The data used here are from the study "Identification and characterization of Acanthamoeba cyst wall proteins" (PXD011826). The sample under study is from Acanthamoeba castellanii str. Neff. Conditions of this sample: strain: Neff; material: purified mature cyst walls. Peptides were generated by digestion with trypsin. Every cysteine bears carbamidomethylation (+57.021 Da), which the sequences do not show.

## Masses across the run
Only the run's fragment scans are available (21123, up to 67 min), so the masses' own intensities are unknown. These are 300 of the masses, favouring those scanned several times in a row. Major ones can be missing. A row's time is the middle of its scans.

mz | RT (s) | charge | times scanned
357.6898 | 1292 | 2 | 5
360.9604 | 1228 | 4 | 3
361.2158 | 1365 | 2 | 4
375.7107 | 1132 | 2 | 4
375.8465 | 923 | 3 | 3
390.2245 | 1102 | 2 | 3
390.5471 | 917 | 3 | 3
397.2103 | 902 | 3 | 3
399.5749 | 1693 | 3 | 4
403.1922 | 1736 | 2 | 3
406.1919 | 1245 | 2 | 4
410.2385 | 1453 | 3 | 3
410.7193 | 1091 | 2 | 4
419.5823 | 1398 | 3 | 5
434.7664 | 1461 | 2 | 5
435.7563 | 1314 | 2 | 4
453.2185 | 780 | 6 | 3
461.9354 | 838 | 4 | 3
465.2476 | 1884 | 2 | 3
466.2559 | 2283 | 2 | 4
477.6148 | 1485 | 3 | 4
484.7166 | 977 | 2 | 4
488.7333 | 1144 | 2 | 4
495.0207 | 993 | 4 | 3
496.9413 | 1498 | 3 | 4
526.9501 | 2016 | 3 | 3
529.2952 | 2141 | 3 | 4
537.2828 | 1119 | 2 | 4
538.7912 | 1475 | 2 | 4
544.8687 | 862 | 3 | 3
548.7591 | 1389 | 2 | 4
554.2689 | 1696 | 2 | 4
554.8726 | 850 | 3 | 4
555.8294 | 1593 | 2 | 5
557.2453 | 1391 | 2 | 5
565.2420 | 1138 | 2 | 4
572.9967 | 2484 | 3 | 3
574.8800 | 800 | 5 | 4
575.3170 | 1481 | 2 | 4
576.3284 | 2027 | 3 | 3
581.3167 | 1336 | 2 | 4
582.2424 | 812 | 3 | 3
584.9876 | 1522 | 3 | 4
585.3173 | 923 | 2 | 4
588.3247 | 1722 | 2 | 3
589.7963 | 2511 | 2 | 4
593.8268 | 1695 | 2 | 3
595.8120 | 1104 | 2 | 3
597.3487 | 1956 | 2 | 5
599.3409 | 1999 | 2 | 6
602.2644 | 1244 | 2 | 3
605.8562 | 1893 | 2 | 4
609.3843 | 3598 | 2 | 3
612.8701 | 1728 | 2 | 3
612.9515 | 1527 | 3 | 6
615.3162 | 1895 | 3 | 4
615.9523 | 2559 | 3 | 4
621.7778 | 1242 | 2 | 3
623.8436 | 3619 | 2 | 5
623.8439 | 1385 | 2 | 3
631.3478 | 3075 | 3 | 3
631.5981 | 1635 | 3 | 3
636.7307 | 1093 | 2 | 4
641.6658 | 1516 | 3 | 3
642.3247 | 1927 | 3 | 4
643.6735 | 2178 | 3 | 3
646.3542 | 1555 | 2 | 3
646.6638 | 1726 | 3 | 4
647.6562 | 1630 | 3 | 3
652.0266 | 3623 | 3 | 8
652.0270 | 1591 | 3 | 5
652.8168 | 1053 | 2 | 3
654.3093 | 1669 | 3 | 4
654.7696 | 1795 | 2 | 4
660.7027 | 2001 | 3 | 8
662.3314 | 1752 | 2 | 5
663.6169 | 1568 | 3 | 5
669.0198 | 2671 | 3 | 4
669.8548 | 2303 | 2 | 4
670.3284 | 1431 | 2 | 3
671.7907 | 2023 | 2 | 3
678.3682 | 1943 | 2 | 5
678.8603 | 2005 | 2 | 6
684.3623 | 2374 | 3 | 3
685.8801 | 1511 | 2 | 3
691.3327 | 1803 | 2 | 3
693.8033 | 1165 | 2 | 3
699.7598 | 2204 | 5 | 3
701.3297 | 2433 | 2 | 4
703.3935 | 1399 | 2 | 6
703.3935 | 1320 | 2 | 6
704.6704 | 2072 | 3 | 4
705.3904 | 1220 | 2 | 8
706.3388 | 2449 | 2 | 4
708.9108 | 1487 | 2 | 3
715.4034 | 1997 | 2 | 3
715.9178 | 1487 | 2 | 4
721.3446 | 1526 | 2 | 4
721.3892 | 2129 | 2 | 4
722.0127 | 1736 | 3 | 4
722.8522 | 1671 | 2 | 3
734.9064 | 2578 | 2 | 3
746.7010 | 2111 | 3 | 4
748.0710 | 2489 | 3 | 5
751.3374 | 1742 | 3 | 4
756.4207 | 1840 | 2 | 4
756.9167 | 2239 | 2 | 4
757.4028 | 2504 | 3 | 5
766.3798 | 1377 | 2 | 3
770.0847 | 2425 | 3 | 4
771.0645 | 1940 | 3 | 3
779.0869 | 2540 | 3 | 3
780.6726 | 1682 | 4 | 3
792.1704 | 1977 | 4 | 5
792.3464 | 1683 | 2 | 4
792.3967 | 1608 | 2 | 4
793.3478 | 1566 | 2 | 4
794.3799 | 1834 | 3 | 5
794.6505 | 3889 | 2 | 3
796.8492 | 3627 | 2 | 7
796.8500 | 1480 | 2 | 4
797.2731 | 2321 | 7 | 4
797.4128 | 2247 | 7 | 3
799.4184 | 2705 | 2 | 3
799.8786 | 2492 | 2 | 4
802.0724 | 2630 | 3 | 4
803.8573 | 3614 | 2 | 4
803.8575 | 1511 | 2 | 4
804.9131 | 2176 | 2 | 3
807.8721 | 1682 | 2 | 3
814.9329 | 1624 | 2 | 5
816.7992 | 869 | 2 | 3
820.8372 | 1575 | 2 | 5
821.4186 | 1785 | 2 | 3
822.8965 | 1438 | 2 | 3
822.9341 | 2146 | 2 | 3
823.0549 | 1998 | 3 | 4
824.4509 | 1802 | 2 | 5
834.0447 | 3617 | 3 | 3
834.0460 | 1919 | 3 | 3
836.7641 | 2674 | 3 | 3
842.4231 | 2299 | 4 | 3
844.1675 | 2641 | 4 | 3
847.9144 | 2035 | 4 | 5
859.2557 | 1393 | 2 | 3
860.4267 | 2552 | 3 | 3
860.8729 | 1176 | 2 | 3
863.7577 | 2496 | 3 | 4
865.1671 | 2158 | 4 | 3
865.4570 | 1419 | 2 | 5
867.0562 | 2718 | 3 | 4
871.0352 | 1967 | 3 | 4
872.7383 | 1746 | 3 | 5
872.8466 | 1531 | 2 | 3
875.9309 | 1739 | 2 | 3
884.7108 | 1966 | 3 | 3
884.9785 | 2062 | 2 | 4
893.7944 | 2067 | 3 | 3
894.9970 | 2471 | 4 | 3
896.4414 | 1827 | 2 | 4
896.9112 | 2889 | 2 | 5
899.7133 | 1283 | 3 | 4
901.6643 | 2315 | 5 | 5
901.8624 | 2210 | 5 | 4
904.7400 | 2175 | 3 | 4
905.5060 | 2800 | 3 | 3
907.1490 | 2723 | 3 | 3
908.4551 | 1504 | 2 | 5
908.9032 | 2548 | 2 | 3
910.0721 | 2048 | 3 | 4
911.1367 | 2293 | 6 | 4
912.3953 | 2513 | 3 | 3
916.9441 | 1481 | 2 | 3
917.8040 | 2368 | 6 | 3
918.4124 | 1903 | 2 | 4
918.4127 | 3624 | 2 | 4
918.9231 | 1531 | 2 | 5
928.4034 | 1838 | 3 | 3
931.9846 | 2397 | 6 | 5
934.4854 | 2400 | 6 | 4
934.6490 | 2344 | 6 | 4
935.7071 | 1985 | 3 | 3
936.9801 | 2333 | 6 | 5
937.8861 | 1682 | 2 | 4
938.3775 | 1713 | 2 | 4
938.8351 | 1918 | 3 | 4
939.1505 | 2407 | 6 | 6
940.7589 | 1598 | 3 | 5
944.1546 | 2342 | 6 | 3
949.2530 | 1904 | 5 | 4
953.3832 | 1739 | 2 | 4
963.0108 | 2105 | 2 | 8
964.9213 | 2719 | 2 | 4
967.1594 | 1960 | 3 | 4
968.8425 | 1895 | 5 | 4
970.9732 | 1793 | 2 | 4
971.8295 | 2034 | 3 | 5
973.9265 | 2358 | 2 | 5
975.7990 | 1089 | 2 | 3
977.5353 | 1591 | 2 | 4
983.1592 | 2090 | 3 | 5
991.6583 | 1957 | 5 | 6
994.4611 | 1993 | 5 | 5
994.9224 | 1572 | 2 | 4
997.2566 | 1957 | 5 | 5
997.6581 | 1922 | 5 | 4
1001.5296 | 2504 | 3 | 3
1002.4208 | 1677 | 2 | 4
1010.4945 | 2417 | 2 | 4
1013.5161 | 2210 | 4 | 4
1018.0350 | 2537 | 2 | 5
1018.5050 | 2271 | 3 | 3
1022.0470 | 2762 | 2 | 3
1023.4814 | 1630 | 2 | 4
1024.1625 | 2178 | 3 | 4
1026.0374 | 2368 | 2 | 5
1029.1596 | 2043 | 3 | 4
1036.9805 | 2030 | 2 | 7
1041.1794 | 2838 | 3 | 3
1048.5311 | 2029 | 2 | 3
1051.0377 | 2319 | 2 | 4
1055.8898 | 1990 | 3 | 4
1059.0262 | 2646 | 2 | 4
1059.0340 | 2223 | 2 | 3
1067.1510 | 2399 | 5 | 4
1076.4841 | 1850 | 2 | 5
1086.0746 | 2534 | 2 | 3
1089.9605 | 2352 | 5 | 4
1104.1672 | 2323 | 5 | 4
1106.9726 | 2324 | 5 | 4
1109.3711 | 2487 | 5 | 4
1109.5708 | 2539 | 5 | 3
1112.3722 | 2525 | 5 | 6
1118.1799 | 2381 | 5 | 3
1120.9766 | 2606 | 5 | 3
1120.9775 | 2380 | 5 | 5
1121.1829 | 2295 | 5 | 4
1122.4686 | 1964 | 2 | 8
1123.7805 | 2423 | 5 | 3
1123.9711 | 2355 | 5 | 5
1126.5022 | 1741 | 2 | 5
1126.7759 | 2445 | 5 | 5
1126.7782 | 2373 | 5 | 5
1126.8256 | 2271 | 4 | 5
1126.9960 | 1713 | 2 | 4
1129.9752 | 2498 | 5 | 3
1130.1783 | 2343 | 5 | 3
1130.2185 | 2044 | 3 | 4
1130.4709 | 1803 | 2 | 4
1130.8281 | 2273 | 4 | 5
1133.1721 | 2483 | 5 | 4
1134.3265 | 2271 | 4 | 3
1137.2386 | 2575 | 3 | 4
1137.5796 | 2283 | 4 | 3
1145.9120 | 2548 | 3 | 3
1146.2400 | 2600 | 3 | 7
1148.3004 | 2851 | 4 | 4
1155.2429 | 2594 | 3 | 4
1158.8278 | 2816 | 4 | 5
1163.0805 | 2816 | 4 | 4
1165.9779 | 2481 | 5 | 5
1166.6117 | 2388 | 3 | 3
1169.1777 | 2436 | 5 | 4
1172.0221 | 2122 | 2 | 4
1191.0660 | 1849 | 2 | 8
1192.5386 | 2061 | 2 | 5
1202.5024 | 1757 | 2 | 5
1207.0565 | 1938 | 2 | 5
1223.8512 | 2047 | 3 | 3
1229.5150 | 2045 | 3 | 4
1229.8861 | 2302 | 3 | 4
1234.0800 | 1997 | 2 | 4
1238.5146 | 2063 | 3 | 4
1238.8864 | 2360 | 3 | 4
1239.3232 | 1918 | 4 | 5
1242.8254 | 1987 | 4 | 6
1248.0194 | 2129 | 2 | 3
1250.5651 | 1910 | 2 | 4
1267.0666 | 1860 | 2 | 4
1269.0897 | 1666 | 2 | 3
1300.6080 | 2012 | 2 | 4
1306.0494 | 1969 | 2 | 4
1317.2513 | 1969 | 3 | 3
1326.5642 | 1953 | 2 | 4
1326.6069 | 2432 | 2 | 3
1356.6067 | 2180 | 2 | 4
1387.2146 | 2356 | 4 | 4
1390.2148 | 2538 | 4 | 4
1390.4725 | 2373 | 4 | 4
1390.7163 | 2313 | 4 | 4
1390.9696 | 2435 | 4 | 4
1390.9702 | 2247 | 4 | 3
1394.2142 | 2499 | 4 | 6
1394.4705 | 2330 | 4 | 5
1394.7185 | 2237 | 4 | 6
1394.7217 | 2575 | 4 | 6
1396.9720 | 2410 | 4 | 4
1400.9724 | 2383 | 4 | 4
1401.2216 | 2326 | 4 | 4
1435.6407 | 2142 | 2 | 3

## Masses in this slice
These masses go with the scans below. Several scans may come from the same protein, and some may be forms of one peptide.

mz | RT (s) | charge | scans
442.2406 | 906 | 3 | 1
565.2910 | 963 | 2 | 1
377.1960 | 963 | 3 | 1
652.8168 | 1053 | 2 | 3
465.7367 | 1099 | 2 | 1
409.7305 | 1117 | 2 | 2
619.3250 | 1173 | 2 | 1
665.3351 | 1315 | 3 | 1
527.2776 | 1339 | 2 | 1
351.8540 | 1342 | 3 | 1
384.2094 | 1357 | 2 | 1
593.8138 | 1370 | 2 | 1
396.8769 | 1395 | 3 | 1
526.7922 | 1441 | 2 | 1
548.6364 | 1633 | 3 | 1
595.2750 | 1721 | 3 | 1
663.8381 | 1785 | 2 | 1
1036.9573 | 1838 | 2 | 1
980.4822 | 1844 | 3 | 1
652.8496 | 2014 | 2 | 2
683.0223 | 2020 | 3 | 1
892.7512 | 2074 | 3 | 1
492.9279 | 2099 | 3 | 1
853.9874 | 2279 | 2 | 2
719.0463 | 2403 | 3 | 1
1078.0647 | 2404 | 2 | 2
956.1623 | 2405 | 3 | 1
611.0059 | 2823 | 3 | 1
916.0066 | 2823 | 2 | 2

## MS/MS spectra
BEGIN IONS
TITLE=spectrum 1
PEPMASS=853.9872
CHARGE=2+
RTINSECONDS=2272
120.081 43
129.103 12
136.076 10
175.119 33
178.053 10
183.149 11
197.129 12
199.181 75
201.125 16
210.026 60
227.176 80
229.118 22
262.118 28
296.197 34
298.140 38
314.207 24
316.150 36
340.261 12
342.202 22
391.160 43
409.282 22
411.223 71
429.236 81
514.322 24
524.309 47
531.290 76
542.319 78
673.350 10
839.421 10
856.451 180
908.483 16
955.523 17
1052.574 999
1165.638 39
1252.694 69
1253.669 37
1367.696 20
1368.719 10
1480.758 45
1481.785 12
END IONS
Fragment matches: y1 +R = 175.12, y4 +NLE = 531.29, y7 +PLD = 856.45, y8 +V = 955.52, y9 +P = 1052.57, y11 +SL = 1252.69, b2 +LI = 227.18, b3 +L = 340.26, b5 +DS = 542.32, y7-NH3 = 839.42, b5-H2O = 524.31, a2 = 199.18, a5 = 514.32, int PV = 197.13, int SL = 201.13, int LD = 229.12, int LDS-H2O = 298.14, int LDS = 316.15, int ILD = 342.20, int ILDS = 429.24
Putative peptide: LILDSLPVPLDNLER
P(correct): 0.99
From: Coatomer subunit gamma (ACA1_267280, L8H1U2)

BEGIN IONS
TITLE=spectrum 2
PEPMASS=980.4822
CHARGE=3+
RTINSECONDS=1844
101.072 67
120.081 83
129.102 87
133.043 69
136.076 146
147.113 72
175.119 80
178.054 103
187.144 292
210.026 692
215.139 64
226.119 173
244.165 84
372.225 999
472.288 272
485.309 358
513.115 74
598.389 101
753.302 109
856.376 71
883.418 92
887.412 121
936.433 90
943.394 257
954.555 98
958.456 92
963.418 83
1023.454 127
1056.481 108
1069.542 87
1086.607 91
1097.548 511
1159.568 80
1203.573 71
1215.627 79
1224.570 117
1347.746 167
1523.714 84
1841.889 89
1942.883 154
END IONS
Fragment matches: y1 +K = 147.11, y3 +PQ = 372.23, y4 +L = 485.31, y5 +I = 598.39, y9 = 1086.61, y10 +E = 1215.63, b2 +TI = 215.14, b7 = 887.41, b9 +PI = 1097.55, b13 = 1523.71, y1-H2O = 129.10, a2 = 187.14, int PQ = 226.12, imm(Q) = 101.07, imm(F) = 120.08, imm(C(cam)) = 133.04
Putative peptide: TICFLDHPIPNTNNSESCQIILPQK
P(correct): 0.90
From: Rab GDP dissociation inhibitor (ACA1_058790, L8GXB4)

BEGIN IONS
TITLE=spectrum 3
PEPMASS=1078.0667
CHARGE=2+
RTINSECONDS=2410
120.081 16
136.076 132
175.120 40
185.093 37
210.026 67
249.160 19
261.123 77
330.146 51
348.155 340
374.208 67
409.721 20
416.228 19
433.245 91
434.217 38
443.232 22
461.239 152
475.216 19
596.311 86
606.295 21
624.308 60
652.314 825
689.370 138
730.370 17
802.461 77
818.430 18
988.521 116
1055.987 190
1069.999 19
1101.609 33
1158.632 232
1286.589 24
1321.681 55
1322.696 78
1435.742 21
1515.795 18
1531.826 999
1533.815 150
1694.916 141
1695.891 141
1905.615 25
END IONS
Fragment matches: y1 +R = 175.12, y6 = 689.37, y7 +L = 802.46, y9 +GE = 988.52, y10 +L = 1101.61, y11 +G = 1158.63, y12 +Y = 1321.68, y14 +PL = 1531.83, y15 +Y = 1694.92, b2 +SP = 185.09, b3 +Y = 348.16, b4 +I = 461.24, b5 +Y = 624.31, b3-H2O = 330.15, b4-H2O = 443.23, b5-H2O = 606.30, a4 = 433.25, a5 = 596.31, int PY = 261.12, int PYI = 374.21, imm(F) = 120.08, imm(Y) = 136.08
Putative peptide: SPYIYPLYGLGELPQAFAR
P(correct): 0.99
From: Rab GDP dissociation inhibitor (ACA1_058790, L8GXB4)

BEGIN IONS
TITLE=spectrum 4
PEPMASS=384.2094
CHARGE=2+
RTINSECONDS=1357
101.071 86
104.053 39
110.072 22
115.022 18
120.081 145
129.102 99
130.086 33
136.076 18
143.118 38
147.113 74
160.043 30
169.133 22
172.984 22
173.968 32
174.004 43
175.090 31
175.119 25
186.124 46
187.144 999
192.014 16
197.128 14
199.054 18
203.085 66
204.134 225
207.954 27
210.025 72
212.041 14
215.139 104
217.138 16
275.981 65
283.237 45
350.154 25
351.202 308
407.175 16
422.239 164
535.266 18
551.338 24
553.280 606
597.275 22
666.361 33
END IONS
Fragment matches: y1 +K = 147.11, y2 +G = 204.13, y3 +F = 351.20, y4 +A = 422.24, y5 +M = 553.28, y6 +I = 666.36, b2 +TI = 215.14, y1-H2O = 129.10, y1-NH3 = 130.09, y2-H2O = 186.12, b2-H2O = 197.13, a2 = 187.14, int MA-CO = 175.09, int MA = 203.09, int MAF = 350.15, int MAFG = 407.18, imm(M) = 104.05, imm(F) = 120.08
Putative peptide: TIMAFGK
P(correct): 0.99
From: Catalase (ACA1_146430, L8GTK5)

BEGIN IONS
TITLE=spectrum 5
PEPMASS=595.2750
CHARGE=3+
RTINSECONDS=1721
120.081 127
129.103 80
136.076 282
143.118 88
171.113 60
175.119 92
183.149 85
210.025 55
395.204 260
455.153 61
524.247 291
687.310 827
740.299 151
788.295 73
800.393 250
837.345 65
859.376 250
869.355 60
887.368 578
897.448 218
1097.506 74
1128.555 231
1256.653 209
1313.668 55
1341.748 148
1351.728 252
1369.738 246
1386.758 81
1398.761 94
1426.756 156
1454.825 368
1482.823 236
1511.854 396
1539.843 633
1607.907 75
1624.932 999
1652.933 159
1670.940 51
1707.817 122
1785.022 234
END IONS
Fragment matches: y1 +R = 175.12, y3 +YG = 395.20, y4 +E = 524.25, y5 +Y = 687.31, y6 +L = 800.39, y7 +P = 897.45, b6 = 740.30, b7 +F = 887.37, b9 +PL = 1097.51, b7-H2O = 869.36, a7 = 859.38, int SHDD = 455.15, imm(F) = 120.08, imm(Y) = 136.08
Putative peptide: VWSHDDFPLYEYGR
P(correct): 0.99
From: Catalase (ACA1_146430, L8GTK5)

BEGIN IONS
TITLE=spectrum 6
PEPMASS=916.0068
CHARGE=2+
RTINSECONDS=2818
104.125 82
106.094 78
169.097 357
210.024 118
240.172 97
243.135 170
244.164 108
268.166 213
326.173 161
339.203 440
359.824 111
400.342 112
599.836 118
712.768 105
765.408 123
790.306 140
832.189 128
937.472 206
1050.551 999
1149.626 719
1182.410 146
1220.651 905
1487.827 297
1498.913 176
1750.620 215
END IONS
Fragment matches: y2 +PK = 244.16, y8 = 937.47, y9 +L = 1050.55, y10 +V = 1149.63, y11 +A = 1220.65, y14 +PAV = 1487.83, b2 +EL = 243.14, b3-H2O = 326.17, int PA = 169.10, int PAV = 268.17, int PAVA = 339.20
Putative peptide: ELTPAVAVLQMFLSSPK
P(correct): 0.90
From: Coatomer subunit gamma (ACA1_267280, L8H1U2)

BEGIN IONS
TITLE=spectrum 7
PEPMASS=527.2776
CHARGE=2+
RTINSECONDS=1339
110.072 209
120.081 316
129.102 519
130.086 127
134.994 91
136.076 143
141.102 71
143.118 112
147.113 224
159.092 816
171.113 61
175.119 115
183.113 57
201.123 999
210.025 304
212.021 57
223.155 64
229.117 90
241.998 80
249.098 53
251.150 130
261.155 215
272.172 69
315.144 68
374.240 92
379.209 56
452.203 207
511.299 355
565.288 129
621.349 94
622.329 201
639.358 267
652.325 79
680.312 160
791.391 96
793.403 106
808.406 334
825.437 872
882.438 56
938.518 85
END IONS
Fragment matches: y1 +K = 147.11, y2 +N = 261.16, y3 +I = 374.24, y4 +H = 511.30, y5 +Q = 639.36, y6 +W = 825.44, y7 +L = 938.52, b2 +DL = 229.12, b5 +WQH = 680.31, b6 +I = 793.40, y1-H2O = 129.10, y1-NH3 = 130.09, y5-NH3 = 622.33, y6-NH3 = 808.41, a2 = 201.12, a5 = 652.33, int HI-CO = 223.16, int HI = 251.15, int WQ = 315.14, int QHI = 379.21, int WQH = 452.20, int LWQH = 565.29, imm(H) = 110.07, imm(W) = 159.09
Putative peptide: DLWQHINK
P(correct): 0.99
From: Catalase (ACA1_146430, L8GTK5)

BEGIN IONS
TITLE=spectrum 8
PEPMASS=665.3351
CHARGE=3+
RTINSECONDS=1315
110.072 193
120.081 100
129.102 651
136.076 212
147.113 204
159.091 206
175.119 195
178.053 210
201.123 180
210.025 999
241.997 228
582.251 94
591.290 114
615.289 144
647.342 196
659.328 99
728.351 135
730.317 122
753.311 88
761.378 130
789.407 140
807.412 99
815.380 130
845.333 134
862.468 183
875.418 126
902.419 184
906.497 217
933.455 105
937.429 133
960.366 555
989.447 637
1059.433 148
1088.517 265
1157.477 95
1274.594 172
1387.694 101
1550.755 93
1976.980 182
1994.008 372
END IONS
Fragment matches: y1 +K = 147.11, y5 = 591.29, y6 +H = 728.35, y7 +S = 815.38, y8 +S = 902.42, y9 +S = 989.45, y10 +V = 1088.52, y12 +SV = 1274.59, y13 +I = 1387.69, y14 +Y = 1550.76, y17++ +SDI = 933.46, b7 = 807.41, b8 +V = 906.50, y1-H2O = 129.10, y2-NH3 = 201.12, b7-H2O = 789.41, precursor-H2O+++ = 659.33, precursor = 1994.01, imm(H) = 110.07, imm(Y) = 136.08
Putative peptide: KSDIYISVVSSSHNVCAK
P(correct): 0.90
From: Rab GDP dissociation inhibitor (ACA1_058790, L8GXB4)
Looks chimeric with: IDTHDINQVDDDYNYR [z=3] - y1 = 175.12, b5 = 582.25, y4 = 615.29, y5 = 730.32, y7 = 960.37, y8 = 1059.43

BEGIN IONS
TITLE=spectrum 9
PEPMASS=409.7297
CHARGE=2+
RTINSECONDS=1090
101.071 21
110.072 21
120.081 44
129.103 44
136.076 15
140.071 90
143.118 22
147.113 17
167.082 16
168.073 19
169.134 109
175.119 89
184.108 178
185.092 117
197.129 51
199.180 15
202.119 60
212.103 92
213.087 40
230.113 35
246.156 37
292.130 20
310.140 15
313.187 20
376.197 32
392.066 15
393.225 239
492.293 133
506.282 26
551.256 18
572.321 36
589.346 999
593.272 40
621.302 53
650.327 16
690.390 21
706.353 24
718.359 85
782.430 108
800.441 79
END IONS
Fragment matches: y1 +R = 175.12, y2 +A = 246.16, y3 +F = 393.23, y4 +V = 492.29, y5 +P = 589.35, y6 +T = 690.39, b2 +QT = 230.11, y3-NH3 = 376.20, y5-NH3 = 572.32, b2-H2O = 212.10, b2-NH3 = 213.09, b3-NH3 = 310.14, a1 = 101.07, a2 = 202.12, int PV-CO = 169.13, int PV = 197.13, imm(F) = 120.08
Putative peptide: QTPVFAR
P(correct): 0.99
From: Catalase (ACA1_146430, L8GTK5)

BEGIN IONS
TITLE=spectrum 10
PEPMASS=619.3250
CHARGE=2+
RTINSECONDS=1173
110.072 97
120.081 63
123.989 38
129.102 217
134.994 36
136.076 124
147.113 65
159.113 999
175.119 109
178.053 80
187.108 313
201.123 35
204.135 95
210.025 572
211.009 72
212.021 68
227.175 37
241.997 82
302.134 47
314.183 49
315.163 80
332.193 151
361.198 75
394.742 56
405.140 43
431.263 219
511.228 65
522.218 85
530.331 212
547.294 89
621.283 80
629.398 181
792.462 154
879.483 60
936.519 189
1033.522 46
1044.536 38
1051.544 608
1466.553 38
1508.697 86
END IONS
Fragment matches: y1 +K = 147.11, y2 +G = 204.14, y3 +Q = 332.19, y4 +V = 431.26, y5 +V = 530.33, y6 +V = 629.40, y7 +Y = 792.46, y9 +GS = 936.52, y10 +D = 1051.54, b2 +SV = 187.11, b3 +D = 302.13, y1-H2O = 129.10, y3-H2O = 314.18, y3-NH3 = 315.16, y10-H2O = 1033.52, a2 = 159.11, imm(Y) = 136.08
Putative peptide: SVDGSYVVVQGK
P(correct): 0.99
From: Rab GDP dissociation inhibitor (ACA1_058790, L8GXB4)

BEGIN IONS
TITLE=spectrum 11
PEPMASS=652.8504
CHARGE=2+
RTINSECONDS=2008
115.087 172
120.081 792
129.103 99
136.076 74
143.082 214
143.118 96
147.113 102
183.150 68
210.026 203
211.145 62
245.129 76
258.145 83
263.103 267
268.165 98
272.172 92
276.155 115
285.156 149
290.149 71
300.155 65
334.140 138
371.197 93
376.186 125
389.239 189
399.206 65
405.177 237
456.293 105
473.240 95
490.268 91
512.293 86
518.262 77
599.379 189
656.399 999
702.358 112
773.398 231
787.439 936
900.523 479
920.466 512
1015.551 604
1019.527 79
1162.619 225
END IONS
Fragment matches: y1 +K = 147.11, y2 +E = 276.16, y3 +I = 389.24, y5 +PI = 599.38, y6 +G = 656.40, y7 +M = 787.44, y8 +L = 900.52, y9 +D = 1015.55, y10 +F = 1162.62, b2 +AA = 143.08, b3 +F = 290.15, b4 +D = 405.18, b5 +L = 518.26, y1-H2O = 129.10, y2-H2O = 258.15, a2 = 115.09, a5 = 490.27, int PI-CO = 183.15, int PI = 211.15, int FD = 263.10, int GPI = 268.17, int AFD = 334.14, int FDL = 376.19, int LMGP = 399.21, imm(F) = 120.08
Putative peptide: AAFDLMGPIIEK
P(correct): 0.99
From: Rab GDP dissociation inhibitor (ACA1_058790, L8GXB4)

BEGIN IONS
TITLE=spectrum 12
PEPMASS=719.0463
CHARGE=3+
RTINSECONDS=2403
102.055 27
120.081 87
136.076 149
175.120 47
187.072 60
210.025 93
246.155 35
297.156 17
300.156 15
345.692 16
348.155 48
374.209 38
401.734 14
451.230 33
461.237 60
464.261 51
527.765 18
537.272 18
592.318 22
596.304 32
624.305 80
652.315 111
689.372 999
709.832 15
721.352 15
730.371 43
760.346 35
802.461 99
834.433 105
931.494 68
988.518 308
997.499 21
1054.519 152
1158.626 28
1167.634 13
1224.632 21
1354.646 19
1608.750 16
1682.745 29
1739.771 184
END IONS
Same neutral mass as scan 3, in a different charge state and at about the same time. Recurring here: that scan's b3, b4, b5, y1, y6, y7, y9 and y11.
Fragment matches: y1 +R = 175.12, y2 +A = 246.16, y4 +AF = 464.26, y5 +Q = 592.32, y6 +P = 689.37, y7 +L = 802.46, y7++ = 401.73, y8 +E = 931.49, y9 +G = 988.52, y11 +GL = 1158.63, b3 +SPY = 348.16, b4 +I = 461.24, b5 +Y = 624.31, b6 +P = 721.35, b7 +L = 834.43, b8 +Y = 997.50, b9 +G = 1054.52, b11 +LG = 1224.63, a5 = 596.30, int GE = 187.07, int PQA = 297.16, int LGE = 300.16, int PYI = 374.21, int PYIY = 537.27, imm(E) = 102.06, imm(F) = 120.08, imm(Y) = 136.08
Putative peptide: SPYIYPLYGLGELPQAFAR
P(correct): 0.99
From: Rab GDP dissociation inhibitor (ACA1_058790, L8GXB4)

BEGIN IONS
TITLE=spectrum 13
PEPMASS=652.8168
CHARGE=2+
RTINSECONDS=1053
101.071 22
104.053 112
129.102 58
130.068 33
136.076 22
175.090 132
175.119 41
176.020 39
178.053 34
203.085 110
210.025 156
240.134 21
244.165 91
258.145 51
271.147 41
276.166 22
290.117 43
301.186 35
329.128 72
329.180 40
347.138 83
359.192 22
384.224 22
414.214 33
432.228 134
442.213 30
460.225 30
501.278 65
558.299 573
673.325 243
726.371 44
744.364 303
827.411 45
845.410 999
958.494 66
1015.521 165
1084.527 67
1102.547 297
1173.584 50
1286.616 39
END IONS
Fragment matches: y1 +R = 175.12, y2 +T = 276.17, y5 +PGA = 501.28, y6 +G = 558.30, y7 +D = 673.33, y8 +A = 744.36, y9 +T = 845.41, y10 +I = 958.49, y11 +G = 1015.52, y12 +S = 1102.55, y13 +A = 1173.58, b2 +MA = 203.09, b3 +S = 290.12, b4 +G = 347.14, b5 +I = 460.23, y12-H2O = 1084.53, b4-H2O = 329.13, b5-H2O = 442.21, a2 = 175.09, a5 = 432.23, int SGI-H2O = 240.13, int SGI = 258.15, int ASGI = 329.18, int SGIT = 359.19, imm(M) = 104.05
Putative peptide: MASGITADGPGATR
P(correct): 0.99
From: Catalase (ACA1_146430, L8GTK5)

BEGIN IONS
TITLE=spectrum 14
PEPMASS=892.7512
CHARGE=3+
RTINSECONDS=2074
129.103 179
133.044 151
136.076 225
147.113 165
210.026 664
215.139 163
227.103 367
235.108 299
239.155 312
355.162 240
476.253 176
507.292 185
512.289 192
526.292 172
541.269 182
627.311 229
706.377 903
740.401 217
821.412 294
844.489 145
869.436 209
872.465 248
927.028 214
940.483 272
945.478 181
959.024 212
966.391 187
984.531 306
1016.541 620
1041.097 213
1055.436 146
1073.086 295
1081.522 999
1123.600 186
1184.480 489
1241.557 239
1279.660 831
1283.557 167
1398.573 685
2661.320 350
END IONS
Fragment matches: y1 +K = 147.11, y6 = 706.38, y9 +PYD = 1081.52, y9++ = 541.27, y10 +C = 1241.56, b2 +AY = 235.11, b4 +IQ = 476.25, b7 +IMT = 821.41, y1-H2O = 129.10, int PEQ = 355.16, imm(C(cam)) = 133.04, imm(Y) = 136.08
Putative peptide: AYIQIMTPEQASTCPYDPFDVTK at M+1
P(correct): 0.90
From: Catalase (ACA1_146430, L8GTK5)

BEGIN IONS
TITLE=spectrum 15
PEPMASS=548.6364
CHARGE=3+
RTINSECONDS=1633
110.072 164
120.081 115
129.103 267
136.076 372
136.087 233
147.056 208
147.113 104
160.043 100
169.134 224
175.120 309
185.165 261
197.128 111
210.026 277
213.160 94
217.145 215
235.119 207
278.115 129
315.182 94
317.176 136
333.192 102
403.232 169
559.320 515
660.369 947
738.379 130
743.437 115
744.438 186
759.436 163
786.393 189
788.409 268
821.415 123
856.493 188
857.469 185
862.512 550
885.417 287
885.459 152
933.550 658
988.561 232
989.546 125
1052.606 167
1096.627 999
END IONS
Fragment matches: y1 +R = 175.12, y3 +ID = 403.23, y5 +GV = 559.32, y6 +T = 660.37, y7 +V = 759.44, y8 +P = 856.49, y10 +PV = 1052.61, b2 +YN = 278.12, b6 = 788.41, b7 +P = 885.46, a7 = 857.47, imm(Y) = 136.08
Putative peptide: YNWKPVPVTGVIDR
P(correct): 0.99
From: Catalase (ACA1_146430, L8GTK5)

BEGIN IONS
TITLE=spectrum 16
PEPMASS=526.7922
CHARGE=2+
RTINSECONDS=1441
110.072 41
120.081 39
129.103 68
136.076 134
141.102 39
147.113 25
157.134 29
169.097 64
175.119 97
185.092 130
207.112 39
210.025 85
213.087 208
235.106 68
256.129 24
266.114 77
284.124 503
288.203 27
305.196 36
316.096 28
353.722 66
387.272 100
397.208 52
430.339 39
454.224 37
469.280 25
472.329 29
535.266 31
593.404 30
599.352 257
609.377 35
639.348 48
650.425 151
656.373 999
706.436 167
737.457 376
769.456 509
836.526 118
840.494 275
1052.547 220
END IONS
Fragment matches: y1 +R = 175.12, y2 +I = 288.20, y3 +V = 387.27, y5 +PD = 599.35, y6 +G = 656.37, y7 +L = 769.46, y8 +A = 840.49, y9++ +P = 469.28, b2 +DP = 213.09, b3 +A = 284.12, b4 +L = 397.21, y6-NH3 = 639.35, b3-H2O = 266.11, a2 = 185.09, a3 = 256.13, int PA-CO = 141.10, int PA = 169.10
Putative peptide: DPALGPDVIR
P(correct): 0.99
From: Catalase (ACA1_146430, L8GTK5)

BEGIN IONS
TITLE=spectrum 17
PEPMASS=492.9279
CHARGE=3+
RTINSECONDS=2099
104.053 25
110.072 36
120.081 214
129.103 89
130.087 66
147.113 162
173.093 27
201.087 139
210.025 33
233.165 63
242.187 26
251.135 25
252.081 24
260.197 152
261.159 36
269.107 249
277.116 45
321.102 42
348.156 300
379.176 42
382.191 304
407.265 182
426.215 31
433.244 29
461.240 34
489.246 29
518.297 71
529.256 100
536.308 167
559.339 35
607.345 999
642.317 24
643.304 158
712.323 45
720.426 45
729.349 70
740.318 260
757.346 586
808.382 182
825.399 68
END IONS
Fragment matches: y1 +K = 147.11, y2 +L = 260.20, y3 +F = 407.27, y4 +E = 536.31, y5 +A = 607.35, y6 +I = 720.43, b2 +MH = 269.11, b3 +L = 382.19, b4 +F = 529.26, b5 +N = 643.30, b6 +N = 757.35, b6++ = 379.18, y1-H2O = 129.10, y1-NH3 = 130.09, y2-H2O = 242.19, y4-H2O = 518.30, b6-NH3 = 740.32, a6 = 729.35, int AE-CO = 173.09, int AE = 201.09, int LF-CO = 233.17, int LF = 261.16, int AEF = 348.16, int IAEF = 461.24, int LFNN = 489.25, imm(M) = 104.05, imm(H) = 110.07, imm(F) = 120.08
Putative peptide: MHLFNNIAEFLK
P(correct): 0.99
From: Catalase (ACA1_146430, L8GTK5)

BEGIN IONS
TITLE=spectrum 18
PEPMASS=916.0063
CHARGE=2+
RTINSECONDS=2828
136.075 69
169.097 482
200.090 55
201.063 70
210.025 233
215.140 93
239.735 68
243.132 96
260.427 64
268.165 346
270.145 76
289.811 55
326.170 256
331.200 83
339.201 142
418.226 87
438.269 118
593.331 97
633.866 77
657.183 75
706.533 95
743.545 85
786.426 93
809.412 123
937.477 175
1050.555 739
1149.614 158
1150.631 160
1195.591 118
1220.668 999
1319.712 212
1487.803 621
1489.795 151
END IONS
Same precursor as scan 6 and at about the same time. The peaks in common include scan 6's b2, y8, y9, y10, y11 and y14.
Fragment matches: y3 +SPK = 331.20, y4 +S = 418.23, y7 +MFL = 809.41, y8 +Q = 937.48, y9 +L = 1050.56, y10 +V = 1149.61, y11 +A = 1220.67, y12 +V = 1319.71, y14 +PA = 1487.80, b2 +EL = 243.13, y15-NH3++ = 786.43, b3-H2O = 326.17, b6-H2O = 593.33, a2 = 215.14, int PA = 169.10, int PAV = 268.17, int TPA = 270.15, int PAVA = 339.20, int PAVAV = 438.27
Putative peptide: ELTPAVAVLQMFLSSPK
P(correct): 0.99
From: Coatomer subunit gamma (ACA1_267280, L8H1U2)

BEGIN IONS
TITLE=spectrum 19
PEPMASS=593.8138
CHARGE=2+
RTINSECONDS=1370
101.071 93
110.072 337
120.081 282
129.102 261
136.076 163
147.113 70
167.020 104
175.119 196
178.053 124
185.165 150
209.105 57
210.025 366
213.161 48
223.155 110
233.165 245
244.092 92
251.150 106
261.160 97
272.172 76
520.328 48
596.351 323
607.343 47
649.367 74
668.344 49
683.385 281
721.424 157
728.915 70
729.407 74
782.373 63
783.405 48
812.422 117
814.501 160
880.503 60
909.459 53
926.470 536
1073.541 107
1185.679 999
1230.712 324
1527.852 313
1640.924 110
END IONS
Fragment matches: y1 +R = 175.12, y2 +P = 272.17, y5 +PIN = 596.35, y6 +S = 683.39, y7 +E = 812.42, y8 +N = 926.47, y9 +F = 1073.54, b2 +IF = 261.16, b7-H2O = 783.41, a2 = 233.17, imm(F) = 120.08
Putative peptide: IFNESPINPR
P(correct): 0.99
From: Coatomer subunit gamma (ACA1_267280, L8H1U2)

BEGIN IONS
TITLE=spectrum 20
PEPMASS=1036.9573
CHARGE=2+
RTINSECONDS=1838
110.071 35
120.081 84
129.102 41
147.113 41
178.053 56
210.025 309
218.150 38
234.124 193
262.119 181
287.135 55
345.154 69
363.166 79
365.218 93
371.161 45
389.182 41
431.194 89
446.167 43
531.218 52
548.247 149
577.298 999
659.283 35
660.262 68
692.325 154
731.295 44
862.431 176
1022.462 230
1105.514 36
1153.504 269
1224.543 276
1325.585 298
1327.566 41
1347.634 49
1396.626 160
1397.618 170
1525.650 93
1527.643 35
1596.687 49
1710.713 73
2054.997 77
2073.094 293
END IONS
Fragment matches: y1 +K = 147.11, y2 +A = 218.15, y3 +F = 365.22, y5 +PD = 577.30, y6 +D = 692.33, y8 +GL = 862.43, y9 +C = 1022.46, y10 +M = 1153.50, y11 +A = 1224.54, y12 +T = 1325.59, y13 +A = 1396.63, b2 +NF = 262.12, b3 +T = 363.17, b5 +NA = 548.25, y1-H2O = 129.10, b3-H2O = 345.15, b5-NH3 = 531.22, b6-H2O = 659.28, b6-NH3 = 660.26, b7-NH3 = 731.30, a2 = 234.12, int TNA = 287.14, int PDFA = 431.19, int CGLD = 446.17, imm(F) = 120.08, y13 iso1 = 1397.62
Putative peptide: NFTNAEATAMCGLDPDFAK
P(correct): 0.99
From: Catalase (ACA1_146430, L8GTK5)

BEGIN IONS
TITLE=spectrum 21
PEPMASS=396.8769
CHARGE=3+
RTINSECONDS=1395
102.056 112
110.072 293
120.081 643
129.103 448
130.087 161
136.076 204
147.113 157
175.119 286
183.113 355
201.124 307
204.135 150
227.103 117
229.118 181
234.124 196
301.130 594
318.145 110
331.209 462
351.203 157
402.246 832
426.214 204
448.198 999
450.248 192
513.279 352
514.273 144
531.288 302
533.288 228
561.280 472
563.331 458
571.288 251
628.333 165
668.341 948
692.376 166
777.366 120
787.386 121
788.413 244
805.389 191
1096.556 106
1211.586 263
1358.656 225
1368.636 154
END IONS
Fragment matches: y1 +R = 175.12, y3 +GV = 331.21, y4 +A = 402.25, y5 +E = 531.29, y9++ = 513.28, b2 +YH = 301.13, b3 +F = 448.20, b4 +L = 561.28, a4 = 533.29, int PE = 227.10, imm(E) = 102.06, imm(H) = 110.07, imm(F) = 120.08, imm(Y) = 136.08
Putative peptide: YHFLPEAGVR
P(correct): 0.99
From: Catalase (ACA1_146430, L8GTK5)

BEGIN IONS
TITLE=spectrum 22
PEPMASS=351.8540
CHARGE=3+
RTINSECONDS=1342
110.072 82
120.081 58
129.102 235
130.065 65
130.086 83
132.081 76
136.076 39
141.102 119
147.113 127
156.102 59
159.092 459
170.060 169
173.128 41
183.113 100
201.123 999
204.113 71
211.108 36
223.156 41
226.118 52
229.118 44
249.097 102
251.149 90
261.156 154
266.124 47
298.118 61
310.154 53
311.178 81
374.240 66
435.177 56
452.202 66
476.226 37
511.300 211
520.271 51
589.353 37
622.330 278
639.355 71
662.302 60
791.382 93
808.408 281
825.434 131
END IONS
The same neutral mass as scan 7, at another charge and at about the same time. The peaks in common include scan 7's b2, y1, y2, y3, y4, y5 and y6.
Fragment matches: y1 +K = 147.11, y2 +N = 261.16, y3 +I = 374.24, y4 +H = 511.30, y5 +Q = 639.36, y6 +W = 825.43, b2 +DL = 229.12, y1-H2O = 129.10, y1-NH3 = 130.09, y5-NH3 = 622.33, y6-NH3 = 808.41, b2-H2O = 211.11, b5-H2O = 662.30, a2 = 201.12, int HI-CO = 223.16, int HI = 251.15, int QH = 266.12, int WQH = 452.20, imm(H) = 110.07, imm(W) = 159.09
Putative peptide: DLWQHINK
P(correct): 0.99
From: Catalase (ACA1_146430, L8GTK5)

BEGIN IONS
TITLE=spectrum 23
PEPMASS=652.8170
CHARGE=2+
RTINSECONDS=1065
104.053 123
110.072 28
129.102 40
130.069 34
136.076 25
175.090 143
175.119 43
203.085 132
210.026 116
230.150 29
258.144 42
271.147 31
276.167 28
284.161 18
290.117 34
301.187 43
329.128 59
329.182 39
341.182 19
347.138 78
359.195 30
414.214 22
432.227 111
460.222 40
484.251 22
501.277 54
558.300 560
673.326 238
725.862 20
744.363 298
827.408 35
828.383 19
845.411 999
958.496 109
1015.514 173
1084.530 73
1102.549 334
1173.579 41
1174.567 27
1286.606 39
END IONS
Same precursor as scan 13 and at about the same time. Recurring here: that scan's y6, y7, y8, y9, y10, y11, y12 and y13.
Fragment matches: y1 +R = 175.12, y2 +T = 276.17, y5 +PGA = 501.28, y6 +G = 558.30, y7 +D = 673.33, y8 +A = 744.36, y9 +T = 845.41, y10 +I = 958.50, y11 +G = 1015.51, y12 +S = 1102.55, y13 +A = 1173.58, b2 +MA = 203.09, b3 +S = 290.12, b4 +G = 347.14, b5 +I = 460.22, y5-NH3 = 484.25, y9-H2O = 827.41, y9-NH3 = 828.38, y12-H2O = 1084.53, b4-H2O = 329.13, a2 = 175.09, a5 = 432.23, int SGI = 258.14, int ASGI = 329.18, int SGIT = 359.20, imm(M) = 104.05
Putative peptide: MASGITADGPGATR
P(correct): 0.99
From: Catalase (ACA1_146430, L8GTK5)

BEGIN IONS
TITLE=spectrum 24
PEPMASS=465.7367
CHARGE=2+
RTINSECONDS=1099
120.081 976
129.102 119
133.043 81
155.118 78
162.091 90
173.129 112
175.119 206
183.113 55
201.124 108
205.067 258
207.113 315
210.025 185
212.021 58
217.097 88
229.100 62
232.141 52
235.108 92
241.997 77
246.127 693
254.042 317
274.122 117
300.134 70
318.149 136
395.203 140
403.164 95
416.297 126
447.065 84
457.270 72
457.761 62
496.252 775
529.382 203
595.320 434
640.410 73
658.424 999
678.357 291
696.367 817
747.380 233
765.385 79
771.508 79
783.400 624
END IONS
Fragment matches: y1 +R = 175.12, y2 +G = 232.14, y3 +Y = 395.20, y4 +T = 496.25, y5 +V = 595.32, y6 +T = 696.37, y7 +S = 783.40, b2 +FS = 235.11, y6-H2O = 678.36, y7-H2O = 765.39, b2-H2O = 217.10, b3-H2O = 318.15, a2 = 207.11, int TV-CO = 173.13, int TV-H2O = 183.11, int TV = 201.12, imm(F) = 120.08
Putative peptide: FSTVTYGR
P(correct): 0.99
From: Catalase (ACA1_146430, L8GTK5)

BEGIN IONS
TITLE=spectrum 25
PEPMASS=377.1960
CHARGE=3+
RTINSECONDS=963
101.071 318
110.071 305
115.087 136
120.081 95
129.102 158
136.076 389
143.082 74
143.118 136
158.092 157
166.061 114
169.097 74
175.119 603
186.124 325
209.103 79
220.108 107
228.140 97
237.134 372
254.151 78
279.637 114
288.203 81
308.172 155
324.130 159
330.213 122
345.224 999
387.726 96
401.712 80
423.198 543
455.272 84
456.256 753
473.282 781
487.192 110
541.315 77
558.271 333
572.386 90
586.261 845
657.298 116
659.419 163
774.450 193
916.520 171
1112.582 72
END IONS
Fragment matches: y1 +R = 175.12, y2 +I = 288.20, y3 +G = 345.22, y4 +Q = 473.28, b2 +VH = 237.13, b3 +A = 308.17, b4 +D = 423.20, b5 +Y = 586.26, b6 +A = 657.30, y1-NH3 = 158.09, y4-H2O = 455.27, y4-NH3 = 456.26, int HA = 209.10, int HAD = 324.13, int HADY = 487.19, imm(Q) = 101.07, imm(H) = 110.07, imm(Y) = 136.08
Putative peptide: VHADYAQGIR
P(correct): 0.99
From: Catalase (ACA1_146430, L8GTK5)

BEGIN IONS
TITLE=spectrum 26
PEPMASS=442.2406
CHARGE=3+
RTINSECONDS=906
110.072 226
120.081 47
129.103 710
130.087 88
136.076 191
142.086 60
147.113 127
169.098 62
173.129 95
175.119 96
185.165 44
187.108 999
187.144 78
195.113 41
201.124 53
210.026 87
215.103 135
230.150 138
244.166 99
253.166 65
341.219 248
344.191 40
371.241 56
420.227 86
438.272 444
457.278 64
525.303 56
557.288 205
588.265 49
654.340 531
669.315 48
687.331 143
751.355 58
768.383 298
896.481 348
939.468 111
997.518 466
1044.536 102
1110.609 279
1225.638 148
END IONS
Fragment matches: y1 +K = 147.11, y2 +P = 244.17, y3 +P = 341.22, y4 +P = 438.27, y5 +S = 525.30, y12 = 1225.64, b2 +VT = 201.12, b7 = 687.33, y1-H2O = 129.10, y1-NH3 = 130.09, b7-H2O = 669.32, a2 = 173.13, a3 = 230.15
Putative peptide: VTGKDADLSPPPK
P(correct): 0.99
From: Rab GDP dissociation inhibitor (ACA1_058790, L8GXB4)

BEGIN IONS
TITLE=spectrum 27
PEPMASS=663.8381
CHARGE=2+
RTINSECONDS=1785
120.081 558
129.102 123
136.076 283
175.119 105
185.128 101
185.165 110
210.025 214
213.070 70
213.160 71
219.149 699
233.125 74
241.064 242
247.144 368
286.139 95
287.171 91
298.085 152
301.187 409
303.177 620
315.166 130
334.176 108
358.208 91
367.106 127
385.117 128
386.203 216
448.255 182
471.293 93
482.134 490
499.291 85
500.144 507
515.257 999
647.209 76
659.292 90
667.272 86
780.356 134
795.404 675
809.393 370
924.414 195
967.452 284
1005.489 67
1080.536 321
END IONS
Fragment matches: y3 +PGK = 301.19, y4 +F = 448.26, y7 +PSY = 795.40, y9 +GD = 967.45, y10 +I = 1080.54, b2 +FV = 247.14, y1-H2O = 129.10, a2 = 219.15, int IGD = 286.14, imm(F) = 120.08, imm(Y) = 136.08
Putative peptide: FVIGDPSYFPGK
P(correct): 0.90
From: Rab GDP dissociation inhibitor (ACA1_058790, L8GXB4)

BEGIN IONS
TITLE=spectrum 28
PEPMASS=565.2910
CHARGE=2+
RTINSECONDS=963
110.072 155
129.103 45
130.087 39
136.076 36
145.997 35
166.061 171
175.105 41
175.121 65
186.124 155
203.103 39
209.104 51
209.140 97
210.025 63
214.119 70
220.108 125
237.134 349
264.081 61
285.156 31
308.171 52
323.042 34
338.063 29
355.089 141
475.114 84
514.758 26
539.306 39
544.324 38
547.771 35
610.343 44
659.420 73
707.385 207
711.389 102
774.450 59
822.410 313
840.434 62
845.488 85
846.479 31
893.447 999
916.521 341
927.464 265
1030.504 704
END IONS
The same neutral mass as scan 25, at another charge and at about the same time. Shared peaks include scan 25's b2, b3 and y1.
Fragment matches: y1 +R = 175.12, y5 = 544.32, y6 +Y = 707.39, y7 +D = 822.41, y8 +A = 893.45, y9 +H = 1030.50, b2 +VH = 237.13, b3 +A = 308.17, a2 = 209.14, int HA = 209.10, imm(H) = 110.07, imm(Y) = 136.08
Putative peptide: VHADYAQGIR
P(correct): 0.99
From: Catalase (ACA1_146430, L8GTK5)

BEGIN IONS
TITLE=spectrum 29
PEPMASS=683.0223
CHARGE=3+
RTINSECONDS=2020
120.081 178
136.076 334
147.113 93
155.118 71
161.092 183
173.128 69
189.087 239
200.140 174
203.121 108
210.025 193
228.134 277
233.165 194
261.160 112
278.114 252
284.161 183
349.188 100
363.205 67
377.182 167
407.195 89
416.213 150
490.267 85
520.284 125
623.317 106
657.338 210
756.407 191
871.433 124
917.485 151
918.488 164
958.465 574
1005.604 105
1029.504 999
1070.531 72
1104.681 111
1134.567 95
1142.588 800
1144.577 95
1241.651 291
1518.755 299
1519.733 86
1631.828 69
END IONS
Fragment matches: y1 +K = 147.11, y3 +ME = 407.20, y4 +L = 520.28, y5 +H = 657.34, y6 +V = 756.41, y7 +D = 871.43, y8 +S = 958.47, y9 +A = 1029.50, y10 +L = 1142.59, y11 +V = 1241.65, y14 +GGY = 1518.76, b2 +TS = 189.09, b4 +LN = 416.21, b3-H2O = 284.16, a2 = 161.09, int LN-CO = 200.14, int LN = 228.13, int GGY = 278.11, int GGYV = 377.18, imm(Y) = 136.08
Putative peptide: TSLNIGGYVLASDVHLMEK
P(correct): 0.99
From: Catalase (ACA1_146430, L8GTK5)

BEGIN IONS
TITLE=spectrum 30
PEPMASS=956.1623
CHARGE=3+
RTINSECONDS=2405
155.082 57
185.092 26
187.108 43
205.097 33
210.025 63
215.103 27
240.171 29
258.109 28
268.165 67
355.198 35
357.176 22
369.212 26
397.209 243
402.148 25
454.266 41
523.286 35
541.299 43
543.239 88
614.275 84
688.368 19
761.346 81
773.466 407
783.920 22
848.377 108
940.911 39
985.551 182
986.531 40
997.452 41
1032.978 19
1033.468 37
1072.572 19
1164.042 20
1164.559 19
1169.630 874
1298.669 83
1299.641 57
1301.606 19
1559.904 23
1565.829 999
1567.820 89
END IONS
Fragment matches: y6 = 773.47, y8 +PD = 985.55, y9 +S = 1072.57, y10 +P = 1169.63, y11 +E = 1298.67, y14 +PGI = 1565.83, b2 +DV = 215.10, b5 +EQA = 543.24, b6 +A = 614.28, b7 +F = 761.35, b8 +S = 848.38, a2 = 187.11, int PG = 155.08, int SP = 185.09, int EQ = 258.11, int PGI = 268.17, int PGSL = 355.20, int VEQ = 357.18, int PGIE = 397.21, int PGSLV = 454.27
Putative peptide: DVEQAAFSPGSLVPGIEPSPDPLLQFR
P(correct): 0.90
From: Catalase (ACA1_146430, L8GTK5)

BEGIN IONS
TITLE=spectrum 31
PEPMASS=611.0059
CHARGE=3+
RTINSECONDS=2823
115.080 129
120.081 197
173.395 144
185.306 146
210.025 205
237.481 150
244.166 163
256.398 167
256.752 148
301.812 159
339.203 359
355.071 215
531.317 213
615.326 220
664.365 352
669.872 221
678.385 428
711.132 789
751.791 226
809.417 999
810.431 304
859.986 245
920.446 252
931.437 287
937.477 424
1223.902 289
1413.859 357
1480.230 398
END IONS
Fragment matches: y2 +PK = 244.17, y5 +LSS = 531.32, y6 +F = 678.39, y7 +M = 809.42, y8 +Q = 937.48, y8-NH3 = 920.45, b7-H2O = 664.37, int PAVA = 339.20, imm(F) = 120.08
Putative peptide: ELTPAVAVLQMFLSSPK
P(correct): 0.90
From: Coatomer subunit gamma (ACA1_267280, L8H1U2)

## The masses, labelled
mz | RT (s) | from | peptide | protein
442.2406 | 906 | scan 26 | VTGKDADLSPPPK | Rab GDP dissociation inhibitor (L8GXB4)
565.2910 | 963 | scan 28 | VHADYAQGIR | Catalase (L8GTK5)
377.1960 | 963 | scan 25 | VHADYAQGIR | Catalase (L8GTK5)
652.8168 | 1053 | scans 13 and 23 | MASGITADGPGATR | Catalase (L8GTK5)
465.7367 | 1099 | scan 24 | FSTVTYGR | Catalase (L8GTK5)
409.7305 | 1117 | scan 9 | QTPVFAR | Catalase (L8GTK5)
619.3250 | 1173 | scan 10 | SVDGSYVVVQGK | Rab GDP dissociation inhibitor (L8GXB4)
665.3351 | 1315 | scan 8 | KSDIYISVVSSSHNVCAK | Rab GDP dissociation inhibitor (L8GXB4)
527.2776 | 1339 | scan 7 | DLWQHINK | Catalase (L8GTK5)
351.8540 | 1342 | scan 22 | DLWQHINK | Catalase (L8GTK5)
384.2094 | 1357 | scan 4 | TIMAFGK | Catalase (L8GTK5)
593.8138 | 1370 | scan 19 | IFNESPINPR | Coatomer subunit gamma (L8H1U2)
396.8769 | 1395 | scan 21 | YHFLPEAGVR | Catalase (L8GTK5)
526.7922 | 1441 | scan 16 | DPALGPDVIR | Catalase (L8GTK5)
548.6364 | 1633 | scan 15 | YNWKPVPVTGVIDR | Catalase (L8GTK5)
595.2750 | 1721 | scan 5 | VWSHDDFPLYEYGR | Catalase (L8GTK5)
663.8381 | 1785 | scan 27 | FVIGDPSYFPGK | Rab GDP dissociation inhibitor (L8GXB4)
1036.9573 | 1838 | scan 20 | NFTNAEATAMCGLDPDFAK | Catalase (L8GTK5)
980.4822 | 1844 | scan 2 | TICFLDHPIPNTNNSESCQIILPQK | Rab GDP dissociation inhibitor (L8GXB4)
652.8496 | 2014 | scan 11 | AAFDLMGPIIEK | Rab GDP dissociation inhibitor (L8GXB4)
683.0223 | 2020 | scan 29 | TSLNIGGYVLASDVHLMEK | Catalase (L8GTK5)
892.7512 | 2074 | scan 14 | AYIQIMTPEQASTCPYDPFDVTK at M+1 | Catalase (L8GTK5)
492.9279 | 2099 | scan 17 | MHLFNNIAEFLK | Catalase (L8GTK5)
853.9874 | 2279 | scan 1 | LILDSLPVPLDNLER | Coatomer subunit gamma (L8H1U2)
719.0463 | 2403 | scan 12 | SPYIYPLYGLGELPQAFAR | Rab GDP dissociation inhibitor (L8GXB4)
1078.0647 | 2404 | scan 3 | SPYIYPLYGLGELPQAFAR | Rab GDP dissociation inhibitor (L8GXB4)
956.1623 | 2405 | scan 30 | DVEQAAFSPGSLVPGIEPSPDPLLQFR | Catalase (L8GTK5)
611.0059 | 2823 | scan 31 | ELTPAVAVLQMFLSSPK | Coatomer subunit gamma (L8H1U2)
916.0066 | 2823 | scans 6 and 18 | ELTPAVAVLQMFLSSPK | Coatomer subunit gamma (L8H1U2)

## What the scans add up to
- Scans 1, 6, 18, 19 and 31: 3 peptides of Coatomer subunit gamma (ACA1_267280, L8H1U2). These scans cover residues 29-38, 284-300 and 545-559 of its 876 residues.
- Scans 2, 3, 8, 10, 11, 12, 26 and 27: 7 peptides of Rab GDP dissociation inhibitor (ACA1_058790, L8GXB4). These scans cover residues 103-114, 199-217, 256-267, 277-301, 306-323, 345-356 and 401-413 of its 416 residues.
- Scans 4, 5, 7, 9, 13, 14, 15, 16, 17, 20, 21, 22, 23, 24, 25, 28, 29 and 30: 15 peptides of Catalase (ACA1_146430, L8GTK5). These scans cover residues 19-32, 60-78, 124-138, 175-184, 252-280, 282-289, 297-333, 346-372, 439-452, 482-493 and 503-519 of its 537 residues.